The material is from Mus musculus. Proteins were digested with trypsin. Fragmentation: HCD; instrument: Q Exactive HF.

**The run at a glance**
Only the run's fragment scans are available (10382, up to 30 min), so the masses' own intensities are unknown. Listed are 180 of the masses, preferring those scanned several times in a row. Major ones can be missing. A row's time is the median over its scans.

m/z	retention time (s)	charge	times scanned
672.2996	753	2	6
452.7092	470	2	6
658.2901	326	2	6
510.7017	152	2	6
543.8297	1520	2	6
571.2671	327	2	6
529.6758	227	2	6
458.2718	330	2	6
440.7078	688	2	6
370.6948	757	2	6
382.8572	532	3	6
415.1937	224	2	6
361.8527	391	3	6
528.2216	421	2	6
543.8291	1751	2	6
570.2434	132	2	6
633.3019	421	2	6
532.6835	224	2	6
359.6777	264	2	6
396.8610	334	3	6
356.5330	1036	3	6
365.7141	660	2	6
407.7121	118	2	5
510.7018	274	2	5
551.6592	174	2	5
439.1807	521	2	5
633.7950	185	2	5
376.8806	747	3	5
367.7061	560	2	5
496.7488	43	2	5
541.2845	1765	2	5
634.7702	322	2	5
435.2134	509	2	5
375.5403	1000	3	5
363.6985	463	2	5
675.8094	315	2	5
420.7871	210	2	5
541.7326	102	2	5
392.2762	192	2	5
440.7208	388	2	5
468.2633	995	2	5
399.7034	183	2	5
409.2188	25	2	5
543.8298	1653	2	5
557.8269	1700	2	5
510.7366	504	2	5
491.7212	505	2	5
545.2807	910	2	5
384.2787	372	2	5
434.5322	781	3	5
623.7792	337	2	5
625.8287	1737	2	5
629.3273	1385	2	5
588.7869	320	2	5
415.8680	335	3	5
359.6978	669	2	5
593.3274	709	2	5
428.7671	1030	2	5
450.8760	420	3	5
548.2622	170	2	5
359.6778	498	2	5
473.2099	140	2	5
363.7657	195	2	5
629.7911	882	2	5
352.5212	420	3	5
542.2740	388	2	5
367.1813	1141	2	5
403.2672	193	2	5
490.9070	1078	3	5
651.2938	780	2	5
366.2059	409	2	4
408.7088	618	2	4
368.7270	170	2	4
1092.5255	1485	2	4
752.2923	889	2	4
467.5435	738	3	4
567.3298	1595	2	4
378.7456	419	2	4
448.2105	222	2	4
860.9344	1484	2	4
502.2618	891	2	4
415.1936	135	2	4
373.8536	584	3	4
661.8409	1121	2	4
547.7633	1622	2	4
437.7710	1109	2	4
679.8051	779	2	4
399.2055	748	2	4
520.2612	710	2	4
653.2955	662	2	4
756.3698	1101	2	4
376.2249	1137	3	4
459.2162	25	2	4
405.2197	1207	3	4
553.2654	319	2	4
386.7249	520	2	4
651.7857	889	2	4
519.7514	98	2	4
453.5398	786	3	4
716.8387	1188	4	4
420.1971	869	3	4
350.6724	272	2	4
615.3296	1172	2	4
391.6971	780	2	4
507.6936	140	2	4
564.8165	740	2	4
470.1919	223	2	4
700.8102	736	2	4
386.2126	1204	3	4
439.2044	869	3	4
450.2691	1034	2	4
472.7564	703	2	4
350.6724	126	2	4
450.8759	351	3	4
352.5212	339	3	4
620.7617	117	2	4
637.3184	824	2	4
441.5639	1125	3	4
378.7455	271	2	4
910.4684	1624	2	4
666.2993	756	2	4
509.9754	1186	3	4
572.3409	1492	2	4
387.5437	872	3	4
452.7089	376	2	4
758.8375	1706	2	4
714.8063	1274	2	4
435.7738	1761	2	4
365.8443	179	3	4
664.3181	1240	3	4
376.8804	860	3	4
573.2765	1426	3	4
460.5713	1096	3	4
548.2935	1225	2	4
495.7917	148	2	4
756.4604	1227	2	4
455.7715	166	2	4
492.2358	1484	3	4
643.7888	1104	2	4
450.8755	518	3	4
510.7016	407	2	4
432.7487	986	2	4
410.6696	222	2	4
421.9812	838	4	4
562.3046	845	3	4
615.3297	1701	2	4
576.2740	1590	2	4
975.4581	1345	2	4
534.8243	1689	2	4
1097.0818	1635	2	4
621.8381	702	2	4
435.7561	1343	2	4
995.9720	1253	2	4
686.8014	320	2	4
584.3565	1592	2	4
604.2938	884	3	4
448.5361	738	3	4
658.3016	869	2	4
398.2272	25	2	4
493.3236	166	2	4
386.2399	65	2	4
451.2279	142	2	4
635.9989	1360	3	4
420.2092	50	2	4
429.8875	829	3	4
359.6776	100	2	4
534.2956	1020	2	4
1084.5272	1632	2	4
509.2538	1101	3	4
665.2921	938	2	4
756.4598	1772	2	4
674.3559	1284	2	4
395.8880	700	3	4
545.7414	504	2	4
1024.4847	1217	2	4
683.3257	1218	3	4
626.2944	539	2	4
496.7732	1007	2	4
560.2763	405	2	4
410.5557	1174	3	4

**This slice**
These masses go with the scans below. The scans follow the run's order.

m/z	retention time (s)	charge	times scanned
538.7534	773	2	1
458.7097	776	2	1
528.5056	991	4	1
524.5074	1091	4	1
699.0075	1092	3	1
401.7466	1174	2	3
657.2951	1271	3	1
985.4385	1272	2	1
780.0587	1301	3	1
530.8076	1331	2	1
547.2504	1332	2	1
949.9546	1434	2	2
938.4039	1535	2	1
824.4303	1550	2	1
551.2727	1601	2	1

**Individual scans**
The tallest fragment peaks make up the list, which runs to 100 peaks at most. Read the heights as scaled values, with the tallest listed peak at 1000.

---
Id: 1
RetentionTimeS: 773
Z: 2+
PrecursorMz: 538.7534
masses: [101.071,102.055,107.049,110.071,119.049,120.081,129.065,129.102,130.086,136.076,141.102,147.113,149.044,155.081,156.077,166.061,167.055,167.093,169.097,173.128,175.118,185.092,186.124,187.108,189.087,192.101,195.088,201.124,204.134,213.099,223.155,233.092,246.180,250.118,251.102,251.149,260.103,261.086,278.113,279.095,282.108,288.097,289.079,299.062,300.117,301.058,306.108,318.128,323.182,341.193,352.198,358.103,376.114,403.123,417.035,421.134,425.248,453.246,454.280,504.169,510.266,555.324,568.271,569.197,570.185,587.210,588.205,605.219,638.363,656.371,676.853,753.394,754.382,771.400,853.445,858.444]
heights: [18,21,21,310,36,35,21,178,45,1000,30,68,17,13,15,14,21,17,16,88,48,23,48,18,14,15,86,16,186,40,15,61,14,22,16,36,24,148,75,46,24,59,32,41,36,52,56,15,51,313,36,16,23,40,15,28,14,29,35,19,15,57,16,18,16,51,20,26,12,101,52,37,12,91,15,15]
Assigned peaks: 147.113 = y1 +K, 204.134 = y2 +G, 341.193 = y3 +H, 454.280 = y4 +I, 555.324 = y5 +T, 656.371 = y6 +T, 771.400 = y7 +D, 306.108 = b2 +[Formyl]-NY, 421.134 = b3 +D, 129.102 = y1-H2O, 130.086 = y1-NH3, 186.124 = y2-H2O, 187.108 = y2-NH3, 323.182 = y3-H2O, 638.363 = y6-H2O, 753.394 = y7-H2O, 288.097 = b2-H2O, 289.079 = b2-NH3, 403.123 = b3-H2O, 504.169 = b4-H2O, 605.219 = b5-H2O, 278.113 = a2, 167.093 = int. HG-CO, 195.088 = int. HG, 223.155 = int. IH-CO, 251.102 = int. YD-CO, 251.149 = int. IH, 279.095 = int. YD, 300.117 = int. DTT-H2O, 318.128 = int. DTT, 352.198 = int. TIH, 453.246 = int. TTIH, 110.071 = imm(H), 136.076 = imm(Y)
Possible identities:
#1 [Formyl]-NYDTTIHGK, 80%

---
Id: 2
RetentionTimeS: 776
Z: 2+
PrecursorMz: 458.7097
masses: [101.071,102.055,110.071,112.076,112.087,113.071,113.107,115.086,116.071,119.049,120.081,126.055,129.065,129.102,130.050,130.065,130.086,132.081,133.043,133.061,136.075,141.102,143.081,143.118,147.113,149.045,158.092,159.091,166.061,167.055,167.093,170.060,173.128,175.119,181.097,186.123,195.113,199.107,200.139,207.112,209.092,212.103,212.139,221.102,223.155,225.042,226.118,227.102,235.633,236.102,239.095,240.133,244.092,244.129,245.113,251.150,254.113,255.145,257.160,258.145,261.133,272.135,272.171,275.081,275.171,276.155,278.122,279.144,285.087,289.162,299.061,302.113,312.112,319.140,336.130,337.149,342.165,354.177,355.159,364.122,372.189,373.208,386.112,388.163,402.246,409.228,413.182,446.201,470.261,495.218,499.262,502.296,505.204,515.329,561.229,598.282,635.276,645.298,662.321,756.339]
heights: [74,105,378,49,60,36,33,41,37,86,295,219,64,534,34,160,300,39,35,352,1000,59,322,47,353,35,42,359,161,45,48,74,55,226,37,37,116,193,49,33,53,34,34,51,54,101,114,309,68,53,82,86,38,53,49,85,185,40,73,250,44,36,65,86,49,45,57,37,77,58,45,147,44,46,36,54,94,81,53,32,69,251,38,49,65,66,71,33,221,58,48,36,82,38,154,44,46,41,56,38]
Assigned peaks: 133.061 = y1 +N, 319.140 = y2 +W, 244.129 = b2 +KD, 372.189 = b3 +Q, 598.282 = b5 +PE, 302.113 = y2-NH3, 226.118 = b2-H2O, 227.102 = b2-NH3, 354.177 = b3-H2O, 355.159 = b3-NH3, 101.071 = imm(Q), 102.055 = imm(E), 159.091 = imm(W)
Possible identities:
#1 KDQPEWN, 55%

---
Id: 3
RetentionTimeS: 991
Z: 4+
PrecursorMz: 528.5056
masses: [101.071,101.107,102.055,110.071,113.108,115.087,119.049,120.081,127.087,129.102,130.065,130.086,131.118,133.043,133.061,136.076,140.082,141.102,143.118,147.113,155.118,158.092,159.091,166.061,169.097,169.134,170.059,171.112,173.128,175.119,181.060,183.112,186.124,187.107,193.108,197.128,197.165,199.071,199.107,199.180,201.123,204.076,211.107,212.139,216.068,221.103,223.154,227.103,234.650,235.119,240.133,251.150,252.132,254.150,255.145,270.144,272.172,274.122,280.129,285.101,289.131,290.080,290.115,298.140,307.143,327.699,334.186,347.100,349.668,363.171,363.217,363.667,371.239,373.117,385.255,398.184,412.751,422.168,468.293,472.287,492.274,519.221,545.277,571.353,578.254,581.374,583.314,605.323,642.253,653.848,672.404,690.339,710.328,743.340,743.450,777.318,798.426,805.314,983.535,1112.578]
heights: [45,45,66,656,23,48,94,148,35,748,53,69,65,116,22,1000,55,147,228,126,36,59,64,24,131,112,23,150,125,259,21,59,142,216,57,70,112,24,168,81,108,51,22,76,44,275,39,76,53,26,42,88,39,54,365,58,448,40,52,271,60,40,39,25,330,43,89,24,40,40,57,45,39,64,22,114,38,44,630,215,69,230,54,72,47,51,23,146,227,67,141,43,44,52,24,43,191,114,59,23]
Assigned peaks: 175.119 = y1 +R, 272.172 = y2 +P, 371.239 = y3 +V, 186.124 = y3²⁺, 468.293 = y4 +P, 234.650 = y4²⁺, 581.374 = y5 +I, 798.426 = y7 +GC[Carbamidomethyl], 983.535 = y8 +K[Carbamidomethyl], 492.274 = y8²⁺, 1112.578 = y9 +E, 605.323 = y10²⁺ +P, 653.848 = y11²⁺ +P, 285.101 = b2 +M[Oxidation]H, 398.184 = b3 +L, 642.253 = b5 +ED, 805.314 = b6 +Y, 158.092 = y1-NH3, 255.145 = y2-NH3, 221.103 = b2-CH4SO, 334.186 = b3-CH4SO, 578.254 = b5-CH4SO, 777.318 = a6, 169.134 = int. PV-CO, 197.128 = int. PV, 199.107 = int. PE-CO, 223.154 = int. HL-CO, 227.103 = int. PE, 251.150 = int. HL, 274.122 = int. C[Carbamidomethyl]I, 102.055 = imm(E), 110.071 = imm(H), 133.043 = imm(C(cam)), 136.076 = imm(Y)
Possible identities:
#1 M[Oxidation]HLEDYPPEK[Carbamidomethyl]GC[Carbamidomethyl]IPVPR, 85%

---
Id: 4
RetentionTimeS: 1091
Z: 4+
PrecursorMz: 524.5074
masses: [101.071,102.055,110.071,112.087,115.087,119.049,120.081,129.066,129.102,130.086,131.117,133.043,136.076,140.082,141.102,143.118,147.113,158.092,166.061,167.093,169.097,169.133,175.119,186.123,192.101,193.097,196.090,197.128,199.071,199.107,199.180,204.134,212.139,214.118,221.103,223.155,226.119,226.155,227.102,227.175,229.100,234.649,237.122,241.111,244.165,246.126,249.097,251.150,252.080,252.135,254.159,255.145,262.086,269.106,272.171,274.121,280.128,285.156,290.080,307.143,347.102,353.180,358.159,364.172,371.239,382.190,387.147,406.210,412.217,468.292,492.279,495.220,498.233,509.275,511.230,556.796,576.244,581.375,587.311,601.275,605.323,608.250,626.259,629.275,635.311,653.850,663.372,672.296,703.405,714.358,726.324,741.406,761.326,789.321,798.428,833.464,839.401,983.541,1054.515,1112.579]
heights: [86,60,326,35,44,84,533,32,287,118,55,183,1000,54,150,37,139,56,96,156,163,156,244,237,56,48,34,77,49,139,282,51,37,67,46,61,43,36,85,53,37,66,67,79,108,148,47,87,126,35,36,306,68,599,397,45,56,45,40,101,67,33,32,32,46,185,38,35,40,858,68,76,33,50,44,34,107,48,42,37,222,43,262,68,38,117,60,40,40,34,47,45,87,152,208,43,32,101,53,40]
Relative to scan 3, the neutral mass is about 15.99 Da lighter. Recurring here: scan 3's y4²⁺, y5, y7, y8, y8²⁺, y9, y10²⁺ and y11²⁺. Moved by the same mass: scan 3's b2 to 269.106, b3 to 382.190, b5 to 626.259, b6 to 789.321.
Assigned peaks: 175.119 = y1 +R, 272.171 = y2 +P, 371.239 = y3 +V, 186.123 = y3²⁺, 468.292 = y4 +P, 234.649 = y4²⁺, 581.375 = y5 +I, 741.406 = y6 +C[Carbamidomethyl], 798.428 = y7 +G, 983.541 = y8 +K[Carbamidomethyl], 492.279 = y8²⁺, 1112.579 = y9 +E, 556.796 = y9²⁺, 605.323 = y10²⁺ +P, 653.850 = y11²⁺ +P, 269.106 = b2 +MH, 382.190 = b3 +L, 511.230 = b4 +E, 626.259 = b5 +D, 789.321 = b6 +Y, 158.092 = y1-NH3, 254.159 = y2-H2O, 255.145 = y2-NH3, 608.250 = b5-H2O, 241.111 = a2, 761.326 = a6, 169.133 = int. PV-CO, 197.128 = int. PV, 199.107 = int. PE-CO, 223.155 = int. HL-CO, 227.102 = int. PE, 246.126 = int. C[Carbamidomethyl]I-CO, 251.150 = int. HL, 274.121 = int. C[Carbamidomethyl]I, 358.159 = int. LED, 412.217 = int. PEK[Carbamidomethyl], 495.220 = int. HLED, 509.275 = int. PPEK[Carbamidomethyl], 629.275 = int. PEK[Carbamidomethyl]GC[Carbamidomethyl], 726.324 = int. PPEK[Carbamidomethyl]GC[Carbamidomethyl], 102.055 = imm(E), 110.071 = imm(H), 112.087 = imm(R-NH3), 133.043 = imm(C(cam)), 136.076 = imm(Y)
Possible identities:
#1 MHLEDYPPEK[Carbamidomethyl]GC[Carbamidomethyl]IPVPR, 90%

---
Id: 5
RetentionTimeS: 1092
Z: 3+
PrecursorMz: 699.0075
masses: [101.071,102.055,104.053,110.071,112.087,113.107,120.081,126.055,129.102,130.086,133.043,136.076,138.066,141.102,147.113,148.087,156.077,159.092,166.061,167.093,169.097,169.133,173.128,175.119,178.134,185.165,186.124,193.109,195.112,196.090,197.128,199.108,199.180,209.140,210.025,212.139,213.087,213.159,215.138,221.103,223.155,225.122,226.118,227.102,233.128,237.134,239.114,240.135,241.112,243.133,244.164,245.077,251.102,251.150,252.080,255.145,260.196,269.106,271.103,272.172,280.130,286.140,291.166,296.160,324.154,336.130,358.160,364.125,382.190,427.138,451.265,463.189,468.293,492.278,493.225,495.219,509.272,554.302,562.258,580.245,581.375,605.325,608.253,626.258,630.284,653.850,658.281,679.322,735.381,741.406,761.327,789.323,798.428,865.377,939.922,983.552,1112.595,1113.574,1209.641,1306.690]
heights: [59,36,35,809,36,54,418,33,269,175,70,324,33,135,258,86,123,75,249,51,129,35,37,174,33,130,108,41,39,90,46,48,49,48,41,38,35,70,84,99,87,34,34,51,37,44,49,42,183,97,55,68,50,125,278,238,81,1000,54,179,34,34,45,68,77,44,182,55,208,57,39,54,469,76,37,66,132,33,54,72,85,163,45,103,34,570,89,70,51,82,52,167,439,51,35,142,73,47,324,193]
Same neutral mass as scan 4, in a different charge state and at about the same time. The peaks in common include scan 4's y5, y6, y7, y8, y8²⁺, y9, y10²⁺ and y11²⁺.
Assigned peaks: 175.119 = y1 +R, 272.172 = y2 +P, 186.124 = y3²⁺ +V, 468.293 = y4 +P, 581.375 = y5 +I, 741.406 = y6 +C[Carbamidomethyl], 798.428 = y7 +G, 983.552 = y8 +K[Carbamidomethyl], 492.278 = y8²⁺, 1112.595 = y9 +E, 1209.641 = y10 +P, 605.325 = y10²⁺, 1306.690 = y11 +P, 653.850 = y11²⁺, 735.381 = y12²⁺ +Y, 269.106 = b2 +MH, 382.190 = b3 +L, 626.258 = b5 +ED, 789.323 = b6 +Y, 255.145 = y2-NH3, 451.265 = y4-NH3, 493.225 = b4-H2O, 608.253 = b5-H2O, 241.112 = a2, 761.327 = a6, 169.133 = int. PV-CO, 195.112 = int. PP, 197.128 = int. PV, 199.108 = int. PE-CO, 215.138 = int. LE-CO, 223.155 = int. HL-CO, 225.122 = int. LE-H2O, 227.102 = int. PE, 243.133 = int. LE, 245.077 = int. ED, 251.150 = int. HL, 324.154 = int. PPE, 358.160 = int. LED, 495.219 = int. HLED, 509.272 = int. PPEK[Carbamidomethyl], 102.055 = imm(E), 104.053 = imm(M), 110.071 = imm(H), 112.087 = imm(R-NH3), 133.043 = imm(C(cam)), 136.076 = imm(Y)
Possible identities:
#1 MHLEDYPPEK[Carbamidomethyl]GC[Carbamidomethyl]IPVPR, 90%

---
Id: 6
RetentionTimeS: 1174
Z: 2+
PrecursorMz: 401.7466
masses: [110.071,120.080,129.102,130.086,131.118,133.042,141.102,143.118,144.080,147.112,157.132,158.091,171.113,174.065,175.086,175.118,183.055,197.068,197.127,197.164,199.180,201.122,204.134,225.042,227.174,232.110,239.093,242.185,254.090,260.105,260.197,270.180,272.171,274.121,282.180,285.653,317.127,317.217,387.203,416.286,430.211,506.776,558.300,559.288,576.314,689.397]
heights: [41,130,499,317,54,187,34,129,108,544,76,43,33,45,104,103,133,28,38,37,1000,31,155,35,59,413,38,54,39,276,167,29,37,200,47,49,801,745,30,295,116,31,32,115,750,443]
Assigned peaks: 147.112 = y1 +K, 260.197 = y2 +L, 317.217 = y3 +G, 416.286 = y4 +V, 576.314 = y5 +C[Carbamidomethyl], 689.397 = y6 +L, 227.174 = b2 +LL, 387.203 = b3 +C[Carbamidomethyl], 129.102 = y1-H2O, 130.086 = y1-NH3, 242.185 = y2-H2O, 559.288 = y5-NH3, 199.180 = a2, 143.118 = int. GL-CO, 171.113 = int. GL, 232.110 = int. C[Carbamidomethyl]V-CO, 260.105 = int. C[Carbamidomethyl]V, 270.180 = int. VGL, 274.121 = int. LC[Carbamidomethyl], 317.127 = int. C[Carbamidomethyl]VG, 430.211 = int. LC[Carbamidomethyl]VG, 133.042 = imm(C(cam))
Possible identities:
#1 LLC[Carbamidomethyl]VGLK, 99%

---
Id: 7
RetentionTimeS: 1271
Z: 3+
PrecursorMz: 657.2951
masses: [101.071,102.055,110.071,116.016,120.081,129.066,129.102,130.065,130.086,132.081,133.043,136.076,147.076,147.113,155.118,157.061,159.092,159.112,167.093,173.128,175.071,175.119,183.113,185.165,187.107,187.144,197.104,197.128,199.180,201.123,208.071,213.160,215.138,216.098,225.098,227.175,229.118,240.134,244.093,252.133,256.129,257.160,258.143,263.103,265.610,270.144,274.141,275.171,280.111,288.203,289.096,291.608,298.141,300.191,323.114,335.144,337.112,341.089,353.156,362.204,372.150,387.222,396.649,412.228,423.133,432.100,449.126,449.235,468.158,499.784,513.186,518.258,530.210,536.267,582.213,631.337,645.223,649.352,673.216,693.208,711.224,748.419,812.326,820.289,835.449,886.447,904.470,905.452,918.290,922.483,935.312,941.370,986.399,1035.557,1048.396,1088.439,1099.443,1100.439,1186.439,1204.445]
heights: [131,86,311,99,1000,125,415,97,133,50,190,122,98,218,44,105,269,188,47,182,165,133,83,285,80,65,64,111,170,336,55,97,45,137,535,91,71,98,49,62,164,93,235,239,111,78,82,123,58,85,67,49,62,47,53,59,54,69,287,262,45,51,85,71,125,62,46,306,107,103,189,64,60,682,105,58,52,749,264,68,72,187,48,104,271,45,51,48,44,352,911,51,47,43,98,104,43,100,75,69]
Assigned peaks: 147.113 = y1 +K, 275.171 = y2 +Q, 362.204 = y3 +S, 449.235 = y4 +S, 536.267 = y5 +S, 649.352 = y6 +L, 748.419 = y7 +V, 835.449 = y8 +S, 922.483 = y9 +S, 225.098 = b2 +SH, 353.156 = b3 +Q, 513.186 = b4 +C[Carbamidomethyl], 673.216 = b5 +C[Carbamidomethyl], 337.112 = b5²⁺, 820.289 = b6 +F, 935.312 = b7 +D, 468.158 = b7²⁺, 1048.396 = b8 +I, 129.102 = y1-H2O, 130.086 = y1-NH3, 257.160 = y2-H2O, 258.143 = y2-NH3, 518.258 = y5-H2O, 631.337 = y6-H2O, 904.470 = y9-H2O, 905.452 = y9-NH3, 335.144 = b3-H2O, 918.290 = b7-NH3, 1204.445 = b10-H2O, 197.104 = a2, 645.223 = a5, 147.076 = int. SS-CO, 157.061 = int. SS-H2O, 159.112 = int. SV-CO, 173.128 = int. IS-CO, 175.071 = int. SS, 183.113 = int. IS-H2O, 185.165 = int. VL-CO, 187.107 = int. SV, 201.123 = int. IS, 213.160 = int. VL, 216.098 = int. SQ, 229.118 = int. DI, 256.129 = int. SSV-H2O, 263.103 = int. FD, 274.141 = int. SSV, 289.096 = int. QC[Carbamidomethyl], 300.191 = int. SVL, 387.222 = int. ISSV, 423.133 = int. C[Carbamidomethyl]FD, 449.126 = int. QC[Carbamidomethyl]C[Carbamidomethyl], 101.071 = imm(Q), 110.071 = imm(H), 120.081 = imm(F), 133.043 = imm(C(cam))
Possible identities:
#1 SHQC[Carbamidomethyl]C[Carbamidomethyl]FDISSVLSSSQK, 99%

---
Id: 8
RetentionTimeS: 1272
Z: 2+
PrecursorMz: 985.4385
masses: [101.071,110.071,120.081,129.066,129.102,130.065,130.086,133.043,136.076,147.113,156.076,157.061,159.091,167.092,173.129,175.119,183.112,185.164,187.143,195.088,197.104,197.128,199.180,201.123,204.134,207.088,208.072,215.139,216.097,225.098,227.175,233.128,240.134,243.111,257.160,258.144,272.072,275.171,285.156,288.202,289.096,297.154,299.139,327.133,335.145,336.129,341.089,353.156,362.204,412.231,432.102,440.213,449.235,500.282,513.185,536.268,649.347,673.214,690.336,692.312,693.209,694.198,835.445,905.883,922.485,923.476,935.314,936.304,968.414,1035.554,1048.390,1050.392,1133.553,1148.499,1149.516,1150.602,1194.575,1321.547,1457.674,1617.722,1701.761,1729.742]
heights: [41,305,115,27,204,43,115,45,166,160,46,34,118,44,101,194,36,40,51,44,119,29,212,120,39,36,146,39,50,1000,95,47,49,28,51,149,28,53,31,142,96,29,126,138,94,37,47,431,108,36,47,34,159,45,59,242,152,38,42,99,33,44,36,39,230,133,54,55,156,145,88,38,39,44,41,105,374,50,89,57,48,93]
Same neutral mass as scan 7, at another charge and at about the same time. The peaks in common include that scan's y1, y2, y3, y4, y5, y6, y8 and y9.
Assigned peaks: 147.113 = y1 +K, 275.171 = y2 +Q, 362.204 = y3 +S, 449.235 = y4 +S, 536.268 = y5 +S, 649.347 = y6 +L, 835.445 = y8 +SV, 922.485 = y9 +S, 1035.554 = y10 +I, 1150.602 = y11 +D, 1457.674 = y13 +C[Carbamidomethyl]F, 1617.722 = y14 +C[Carbamidomethyl], 225.098 = b2 +SH, 353.156 = b3 +Q, 513.185 = b4 +C[Carbamidomethyl], 673.214 = b5 +C[Carbamidomethyl], 935.314 = b7 +FD, 1048.390 = b8 +I, 1321.547 = b11 +SSV, 129.102 = y1-H2O, 130.086 = y1-NH3, 257.160 = y2-H2O, 258.144 = y2-NH3, 1133.553 = y11-NH3, 207.088 = b2-H2O, 335.145 = b3-H2O, 336.129 = b3-NH3, 197.104 = a2, 173.129 = int. IS-CO, 183.112 = int. IS-H2O, 201.123 = int. IS, 216.097 = int. SQ, 289.096 = int. QC[Carbamidomethyl], 101.071 = imm(Q), 110.071 = imm(H), 120.081 = imm(F), 133.043 = imm(C(cam))
Possible identities:
#1 SHQC[Carbamidomethyl]C[Carbamidomethyl]FDISSVLSSSQK, 99%

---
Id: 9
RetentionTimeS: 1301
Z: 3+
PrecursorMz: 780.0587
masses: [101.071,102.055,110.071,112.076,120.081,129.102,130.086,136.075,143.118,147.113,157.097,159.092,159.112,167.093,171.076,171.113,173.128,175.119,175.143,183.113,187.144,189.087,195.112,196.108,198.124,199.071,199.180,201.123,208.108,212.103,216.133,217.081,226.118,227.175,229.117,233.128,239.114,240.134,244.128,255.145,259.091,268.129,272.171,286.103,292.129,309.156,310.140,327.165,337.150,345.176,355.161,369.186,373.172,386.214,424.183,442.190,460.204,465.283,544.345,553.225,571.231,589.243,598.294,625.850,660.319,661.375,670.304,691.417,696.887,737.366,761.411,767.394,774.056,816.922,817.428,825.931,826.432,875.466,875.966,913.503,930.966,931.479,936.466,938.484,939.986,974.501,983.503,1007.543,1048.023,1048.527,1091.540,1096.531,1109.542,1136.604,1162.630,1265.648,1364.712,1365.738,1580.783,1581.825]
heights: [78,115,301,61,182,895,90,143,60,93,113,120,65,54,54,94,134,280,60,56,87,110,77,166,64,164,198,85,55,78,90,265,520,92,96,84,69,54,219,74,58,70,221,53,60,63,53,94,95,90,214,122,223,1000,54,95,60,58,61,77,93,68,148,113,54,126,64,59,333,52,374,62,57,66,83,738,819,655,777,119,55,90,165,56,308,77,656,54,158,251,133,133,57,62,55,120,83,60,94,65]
Assigned peaks: 175.119 = y1 +R, 272.171 = y2 +P, 386.214 = y3 +N, 598.294 = y5 +PD, 625.850 = y11²⁺, 661.375 = y12²⁺ +A, 696.887 = y13²⁺ +A, 761.411 = y14²⁺ +E, 825.931 = y15²⁺ +E, 875.466 = y16²⁺ +V, 939.986 = y17²⁺ +E, 983.503 = y18²⁺ +S, 1048.023 = y19²⁺ +E, 1091.540 = y20²⁺ +S, 244.128 = b2 +K[Formyl]S, 373.172 = b3 +E, 460.204 = b4 +S, 589.243 = b5 +E, 255.145 = y2-NH3, 369.186 = y3-NH3, 737.366 = y6-NH3, 936.466 = y8-NH3, 1162.630 = y10-NH3, 816.922 = y15-H2O²⁺, 931.479 = y17-NH3²⁺, 974.501 = y18-H2O²⁺, 226.118 = b2-H2O, 355.161 = b3-H2O, 442.190 = b4-H2O, 571.231 = b5-H2O, 670.304 = b6-H2O, 129.102 = a1, 216.133 = a2, 345.176 = a3, 774.056 = prec-H2O³⁺, 189.087 = int. SE-CO, 199.071 = int. SE-H2O, 199.180 = int. II-CO, 201.123 = int. EV-CO, 212.103 = int. NP, 217.081 = int. SE, 227.175 = int. II, 229.117 = int. EV, 259.091 = int. EE, 424.183 = int. PDNP, 101.071 = imm(Q), 102.055 = imm(E), 817.428 = y15-H2O²⁺ M+1, 826.432 = y15²⁺ M+1, 875.966 = y16²⁺ M+1, 1048.527 = y19²⁺ M+1
Possible identities:
#1 K[Formyl]SESEVEEAAAIIAQRPDNPR, 60%
#2 [Formyl]-KSESEVEEAAAIIAQRPDNPR, 30%
The site of the modification is ambiguous.

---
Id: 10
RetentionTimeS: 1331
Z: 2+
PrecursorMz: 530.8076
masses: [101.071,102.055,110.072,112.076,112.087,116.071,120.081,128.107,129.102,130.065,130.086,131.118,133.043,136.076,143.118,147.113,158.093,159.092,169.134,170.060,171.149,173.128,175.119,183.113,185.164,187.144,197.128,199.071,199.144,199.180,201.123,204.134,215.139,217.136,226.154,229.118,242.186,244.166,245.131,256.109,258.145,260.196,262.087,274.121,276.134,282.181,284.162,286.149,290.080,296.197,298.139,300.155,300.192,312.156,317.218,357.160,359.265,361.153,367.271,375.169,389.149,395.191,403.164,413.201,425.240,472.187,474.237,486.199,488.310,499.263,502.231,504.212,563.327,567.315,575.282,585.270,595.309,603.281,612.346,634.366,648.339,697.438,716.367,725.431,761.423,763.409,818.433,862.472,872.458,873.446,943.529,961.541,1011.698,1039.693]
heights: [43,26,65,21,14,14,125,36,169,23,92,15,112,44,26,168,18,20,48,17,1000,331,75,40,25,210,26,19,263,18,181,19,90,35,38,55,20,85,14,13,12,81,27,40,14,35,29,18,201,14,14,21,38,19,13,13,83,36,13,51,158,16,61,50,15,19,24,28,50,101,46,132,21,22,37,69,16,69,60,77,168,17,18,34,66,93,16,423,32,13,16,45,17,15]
Assigned peaks: 147.113 = y1 +K, 260.196 = y2 +L, 359.265 = y3 +V, 488.310 = y4 +E, 648.339 = y5 +C[Carbamidomethyl], 761.423 = y6 +L, 862.472 = y7 +T, 961.541 = y8 +V, 199.144 = b2 +VV, 300.192 = b3 +T, 129.102 = y1-H2O, 130.086 = y1-NH3, 242.186 = y2-H2O, 943.529 = y8-H2O, 282.181 = b3-H2O, 171.149 = a2, 357.160 = int. TLC[Carbamidomethyl]-H2O, 375.169 = int. TLC[Carbamidomethyl], 389.149 = int. C[Carbamidomethyl]EV, 403.164 = int. LC[Carbamidomethyl]E, 474.237 = int. VTLC[Carbamidomethyl], 502.231 = int. LC[Carbamidomethyl]EV, 504.212 = int. TLC[Carbamidomethyl]E, 102.055 = imm(E), 133.043 = imm(C(cam))
Possible identities:
#1 VVTLC[Carbamidomethyl]EVLK, 99%

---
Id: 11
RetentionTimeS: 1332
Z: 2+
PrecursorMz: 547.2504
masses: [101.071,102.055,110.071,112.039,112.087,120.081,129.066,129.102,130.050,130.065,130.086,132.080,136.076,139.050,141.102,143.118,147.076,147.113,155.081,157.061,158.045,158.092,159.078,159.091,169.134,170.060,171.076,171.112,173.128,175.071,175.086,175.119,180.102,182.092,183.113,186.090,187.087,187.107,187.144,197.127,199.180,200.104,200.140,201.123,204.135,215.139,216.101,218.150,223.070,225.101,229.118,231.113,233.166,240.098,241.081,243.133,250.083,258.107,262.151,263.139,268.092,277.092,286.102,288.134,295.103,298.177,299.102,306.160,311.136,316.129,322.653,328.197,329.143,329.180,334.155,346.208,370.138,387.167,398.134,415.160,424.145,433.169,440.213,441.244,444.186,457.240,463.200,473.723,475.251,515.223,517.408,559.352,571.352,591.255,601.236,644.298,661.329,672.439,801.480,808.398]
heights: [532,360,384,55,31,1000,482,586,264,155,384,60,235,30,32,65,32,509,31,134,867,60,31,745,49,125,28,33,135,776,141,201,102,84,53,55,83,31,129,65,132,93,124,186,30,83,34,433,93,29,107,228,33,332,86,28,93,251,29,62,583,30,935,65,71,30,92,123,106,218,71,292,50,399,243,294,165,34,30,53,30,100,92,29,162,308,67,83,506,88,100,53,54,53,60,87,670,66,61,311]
Assigned peaks: 147.113 = y1 +K, 218.150 = y2 +A, 346.208 = y3 +Q, 475.251 = y4 +E, 661.329 = y5 +W, 808.398 = y6 +F, 158.045 = b1 +[Formyl]-E, 286.102 = b2 +Q, 433.169 = b3 +F, 129.102 = y1-H2O, 130.086 = y1-NH3, 200.140 = y2-H2O, 201.123 = y2-NH3, 328.197 = y3-H2O, 329.180 = y3-NH3, 457.240 = y4-H2O, 644.298 = y5-NH3, 322.653 = y5-NH3²⁺, 268.092 = b2-H2O, 415.160 = b3-H2O, 601.236 = b4-H2O, 130.050 = a1, 258.107 = a2, 200.104 = int. QA, 288.134 = int. WE-CO, 306.160 = int. FW-CO, 311.136 = int. EQA-H2O, 316.129 = int. WE, 329.143 = int. EQA, 334.155 = int. FW, 444.186 = int. WEQ, 463.200 = int. FWE, 515.223 = int. WEQA, 591.255 = int. QFWE, 101.071 = imm(Q), 102.055 = imm(E), 120.081 = imm(F), 159.091 = imm(W)
Possible identities:
#1 [Formyl]-EQFWEQAK, 85%

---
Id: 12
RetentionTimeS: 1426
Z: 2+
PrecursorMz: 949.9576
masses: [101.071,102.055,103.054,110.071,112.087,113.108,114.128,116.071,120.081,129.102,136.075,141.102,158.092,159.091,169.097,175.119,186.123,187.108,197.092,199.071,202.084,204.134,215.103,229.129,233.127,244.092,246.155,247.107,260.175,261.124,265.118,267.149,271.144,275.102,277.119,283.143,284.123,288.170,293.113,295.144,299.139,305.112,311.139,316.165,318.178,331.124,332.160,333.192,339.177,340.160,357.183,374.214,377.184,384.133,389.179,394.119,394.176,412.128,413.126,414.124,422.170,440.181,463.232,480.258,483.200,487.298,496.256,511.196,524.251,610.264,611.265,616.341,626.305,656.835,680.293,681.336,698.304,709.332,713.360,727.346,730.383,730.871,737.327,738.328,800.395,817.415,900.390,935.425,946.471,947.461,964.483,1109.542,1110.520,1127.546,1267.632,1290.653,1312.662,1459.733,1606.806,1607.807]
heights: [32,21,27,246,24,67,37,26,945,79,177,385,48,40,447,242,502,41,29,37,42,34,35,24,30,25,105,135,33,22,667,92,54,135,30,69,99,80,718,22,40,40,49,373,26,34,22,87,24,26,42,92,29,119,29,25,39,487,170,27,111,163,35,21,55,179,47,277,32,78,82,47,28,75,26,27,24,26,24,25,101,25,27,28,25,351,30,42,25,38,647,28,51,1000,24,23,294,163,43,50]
Assigned peaks: 175.119 = y1 +R, 246.155 = y2 +A, 374.214 = y3 +Q, 487.298 = y4 +L, 616.341 = y5 +E, 730.383 = y6 +N, 817.415 = y7 +S, 964.483 = y8 +F, 1127.546 = y9 +Y, 1312.662 = y10 +K[Carbamidomethyl], 656.835 = y10²⁺, 1459.733 = y11 +F, 1606.806 = y12 +F, 293.113 = b2 +EY, 440.181 = b3 +F, 935.425 = b6 +FK[Carbamidomethyl]Y, 158.092 = y1-NH3, 229.129 = y2-NH3, 357.183 = y3-NH3, 713.360 = y6-NH3, 800.395 = y7-NH3, 946.471 = y8-H2O, 947.461 = y8-NH3, 1109.542 = y9-H2O, 1110.520 = y9-NH3, 275.102 = b2-H2O, 422.170 = b3-H2O, 102.055 = a1, 265.118 = a2, 202.084 = int. SN, 244.092 = int. NE, 267.149 = int. FF-CO, 283.143 = int. YF-CO, 295.144 = int. FF, 311.139 = int. YF, 331.124 = int. SNE, 333.192 = int. FK[Carbamidomethyl], 480.258 = int. FFK[Carbamidomethyl], 496.256 = int. FK[Carbamidomethyl]Y, 101.071 = imm(Q), 112.087 = imm(R-NH3), 120.081 = imm(F), 136.075 = imm(Y), 1607.807 = y12 M+1
Possible identities:
#1 EYFFK[Carbamidomethyl]YFSNELQAR, 90%

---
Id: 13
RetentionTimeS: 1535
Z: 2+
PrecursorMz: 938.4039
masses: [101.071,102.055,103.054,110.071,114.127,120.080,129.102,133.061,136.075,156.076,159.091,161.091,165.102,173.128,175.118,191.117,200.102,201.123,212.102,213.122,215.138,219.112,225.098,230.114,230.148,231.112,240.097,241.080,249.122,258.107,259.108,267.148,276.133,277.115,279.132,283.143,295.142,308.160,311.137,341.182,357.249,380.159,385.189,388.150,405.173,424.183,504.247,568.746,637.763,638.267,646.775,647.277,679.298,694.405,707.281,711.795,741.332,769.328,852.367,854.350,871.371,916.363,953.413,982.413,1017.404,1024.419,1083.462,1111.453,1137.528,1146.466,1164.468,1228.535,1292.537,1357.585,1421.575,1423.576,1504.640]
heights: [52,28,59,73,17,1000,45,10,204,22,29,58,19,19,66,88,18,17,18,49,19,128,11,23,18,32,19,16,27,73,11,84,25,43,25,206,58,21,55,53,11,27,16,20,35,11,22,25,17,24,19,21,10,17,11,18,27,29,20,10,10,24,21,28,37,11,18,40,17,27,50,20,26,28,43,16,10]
Assigned peaks: 161.091 = y2 +AA, 308.160 = y3 +F, 311.137 = b2 +FY, 769.328 = b6, 916.363 = b7 +M[Oxidation], 1017.404 = b8 +T, 1164.468 = b9 +F, 1292.537 = b10 +Q, 646.775 = b10²⁺, 1421.575 = b11 +E, 380.159 = b3-H2O, 852.367 = b7-CH4SO, 953.413 = b8-CH4SO, 1146.466 = b9-H2O, 1228.535 = b10-CH4SO, 637.763 = b10-H2O²⁺, 1357.585 = b11-CH4SO, 1504.640 = b12-CH4SO, 283.143 = a2, 741.332 = a6, 191.117 = int. FA-CO, 219.112 = int. FA, 225.098 = int. SH, 230.114 = int. QE-CO, 231.112 = int. TF-H2O, 240.097 = int. QE-H2O, 249.122 = int. TF, 258.107 = int. QE, 259.108 = int. EF-H2O, 267.148 = int. FF-CO, 276.133 = int. FQ, 277.115 = int. EF, 295.142 = int. FF, 405.173 = int. FQE, 424.183 = int. EFF, 101.071 = imm(Q), 102.055 = imm(E), 110.071 = imm(H), 120.080 = imm(F), 136.075 = imm(Y), 638.267 = b10-H2O²⁺ M+1, 647.277 = b10²⁺ M+1
Possible identities:
#1 FYSFSHM[Oxidation]TFQEFFAA, 90%

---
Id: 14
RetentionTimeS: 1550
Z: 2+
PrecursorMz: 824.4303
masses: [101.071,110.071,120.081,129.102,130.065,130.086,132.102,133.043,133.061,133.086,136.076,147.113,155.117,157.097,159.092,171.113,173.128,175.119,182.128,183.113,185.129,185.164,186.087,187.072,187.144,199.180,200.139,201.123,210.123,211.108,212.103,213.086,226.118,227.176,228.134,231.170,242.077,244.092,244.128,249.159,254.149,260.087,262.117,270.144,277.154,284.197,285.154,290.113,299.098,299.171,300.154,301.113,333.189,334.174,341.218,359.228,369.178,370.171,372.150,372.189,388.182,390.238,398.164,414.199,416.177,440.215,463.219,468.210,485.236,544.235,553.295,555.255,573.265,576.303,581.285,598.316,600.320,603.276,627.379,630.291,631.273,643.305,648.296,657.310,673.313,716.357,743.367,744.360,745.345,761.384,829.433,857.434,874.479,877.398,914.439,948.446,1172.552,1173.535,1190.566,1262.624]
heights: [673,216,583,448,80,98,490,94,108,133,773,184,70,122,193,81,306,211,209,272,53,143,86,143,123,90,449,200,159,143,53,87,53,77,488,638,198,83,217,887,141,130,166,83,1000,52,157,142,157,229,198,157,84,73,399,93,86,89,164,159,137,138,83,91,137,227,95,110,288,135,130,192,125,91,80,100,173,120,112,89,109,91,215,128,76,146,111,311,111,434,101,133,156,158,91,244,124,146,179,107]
Assigned peaks: 132.102 = y1 +L, 231.170 = y2 +V, 359.228 = y3 +Q, 277.154 = b2 +LY, 390.238 = b3 +I, 576.303 = b5 +GE, 761.384 = b7 +NA, 1190.566 = b12, 341.218 = y3-H2O, 673.313 = b6-NH3, 743.367 = b7-H2O, 744.360 = b7-NH3, 857.434 = b8-NH3, 1172.552 = b12-H2O, 1173.535 = b12-NH3, 249.159 = a2, 226.118 = int. SGV-H2O, 242.077 = int. GDS-H2O, 244.128 = int. SGV, 260.087 = int. GDS, 285.154 = int. GVQ, 299.171 = int. NAL, 300.154 = int. IGE, 301.113 = int. GEN, 334.174 = int. YIG, 372.150 = int. GENA, 372.189 = int. SGVQ, 414.199 = int. IGEN, 463.219 = int. YIGE, 101.071 = imm(Q), 136.076 = imm(Y)
Possible identities:
#1 LYIGENALGDSGVQVL, 99%

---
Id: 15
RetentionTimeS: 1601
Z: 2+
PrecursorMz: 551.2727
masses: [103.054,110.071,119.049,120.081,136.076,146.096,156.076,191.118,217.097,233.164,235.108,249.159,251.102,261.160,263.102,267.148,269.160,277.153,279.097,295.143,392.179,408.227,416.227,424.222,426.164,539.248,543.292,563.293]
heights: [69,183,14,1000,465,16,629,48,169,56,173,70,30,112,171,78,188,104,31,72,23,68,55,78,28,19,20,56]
Assigned peaks: 156.076 = y1 +H, 269.160 = y2 +I, 416.227 = y3 +F, 563.293 = y4 +F, 263.102 = b2 +FD, 426.164 = b3 +Y, 539.248 = b4 +L, 235.108 = a2, 233.164 = int. LF-CO, 249.159 = int. YL-CO, 251.102 = int. DY-CO, 261.160 = int. LF, 267.148 = int. FF-CO, 277.153 = int. YL, 279.097 = int. DY, 295.143 = int. FF, 392.179 = int. DYL, 408.227 = int. LFF, 424.222 = int. YLF, 110.071 = imm(H), 120.081 = imm(F), 136.076 = imm(Y)
Possible identities:
#1 FDYLFFIH, 99%

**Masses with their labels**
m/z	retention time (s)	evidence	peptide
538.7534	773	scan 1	[Formyl]-NYDTTIHGK (uncertain)
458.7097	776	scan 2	KDQPEWN (uncertain)
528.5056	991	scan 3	M[Oxidation]HLEDYPPEK[Carbamidomethyl]GC[Carbamidomethyl]IPVPR
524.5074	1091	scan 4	MHLEDYPPEK[Carbamidomethyl]GC[Carbamidomethyl]IPVPR
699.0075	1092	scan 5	MHLEDYPPEK[Carbamidomethyl]GC[Carbamidomethyl]IPVPR
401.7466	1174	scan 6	LLC[Carbamidomethyl]VGLK
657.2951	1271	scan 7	SHQC[Carbamidomethyl]C[Carbamidomethyl]FDISSVLSSSQK
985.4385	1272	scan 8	SHQC[Carbamidomethyl]C[Carbamidomethyl]FDISSVLSSSQK
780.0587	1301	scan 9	K[Formyl]SESEVEEAAAIIAQRPDNPR (site uncertain)
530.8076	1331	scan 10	VVTLC[Carbamidomethyl]EVLK
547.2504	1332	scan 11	[Formyl]-EQFWEQAK
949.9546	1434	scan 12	EYFFK[Carbamidomethyl]YFSNELQAR
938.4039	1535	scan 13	FYSFSHM[Oxidation]TFQEFFAA
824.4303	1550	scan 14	LYIGENALGDSGVQVL
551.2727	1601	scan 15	FDYLFFIH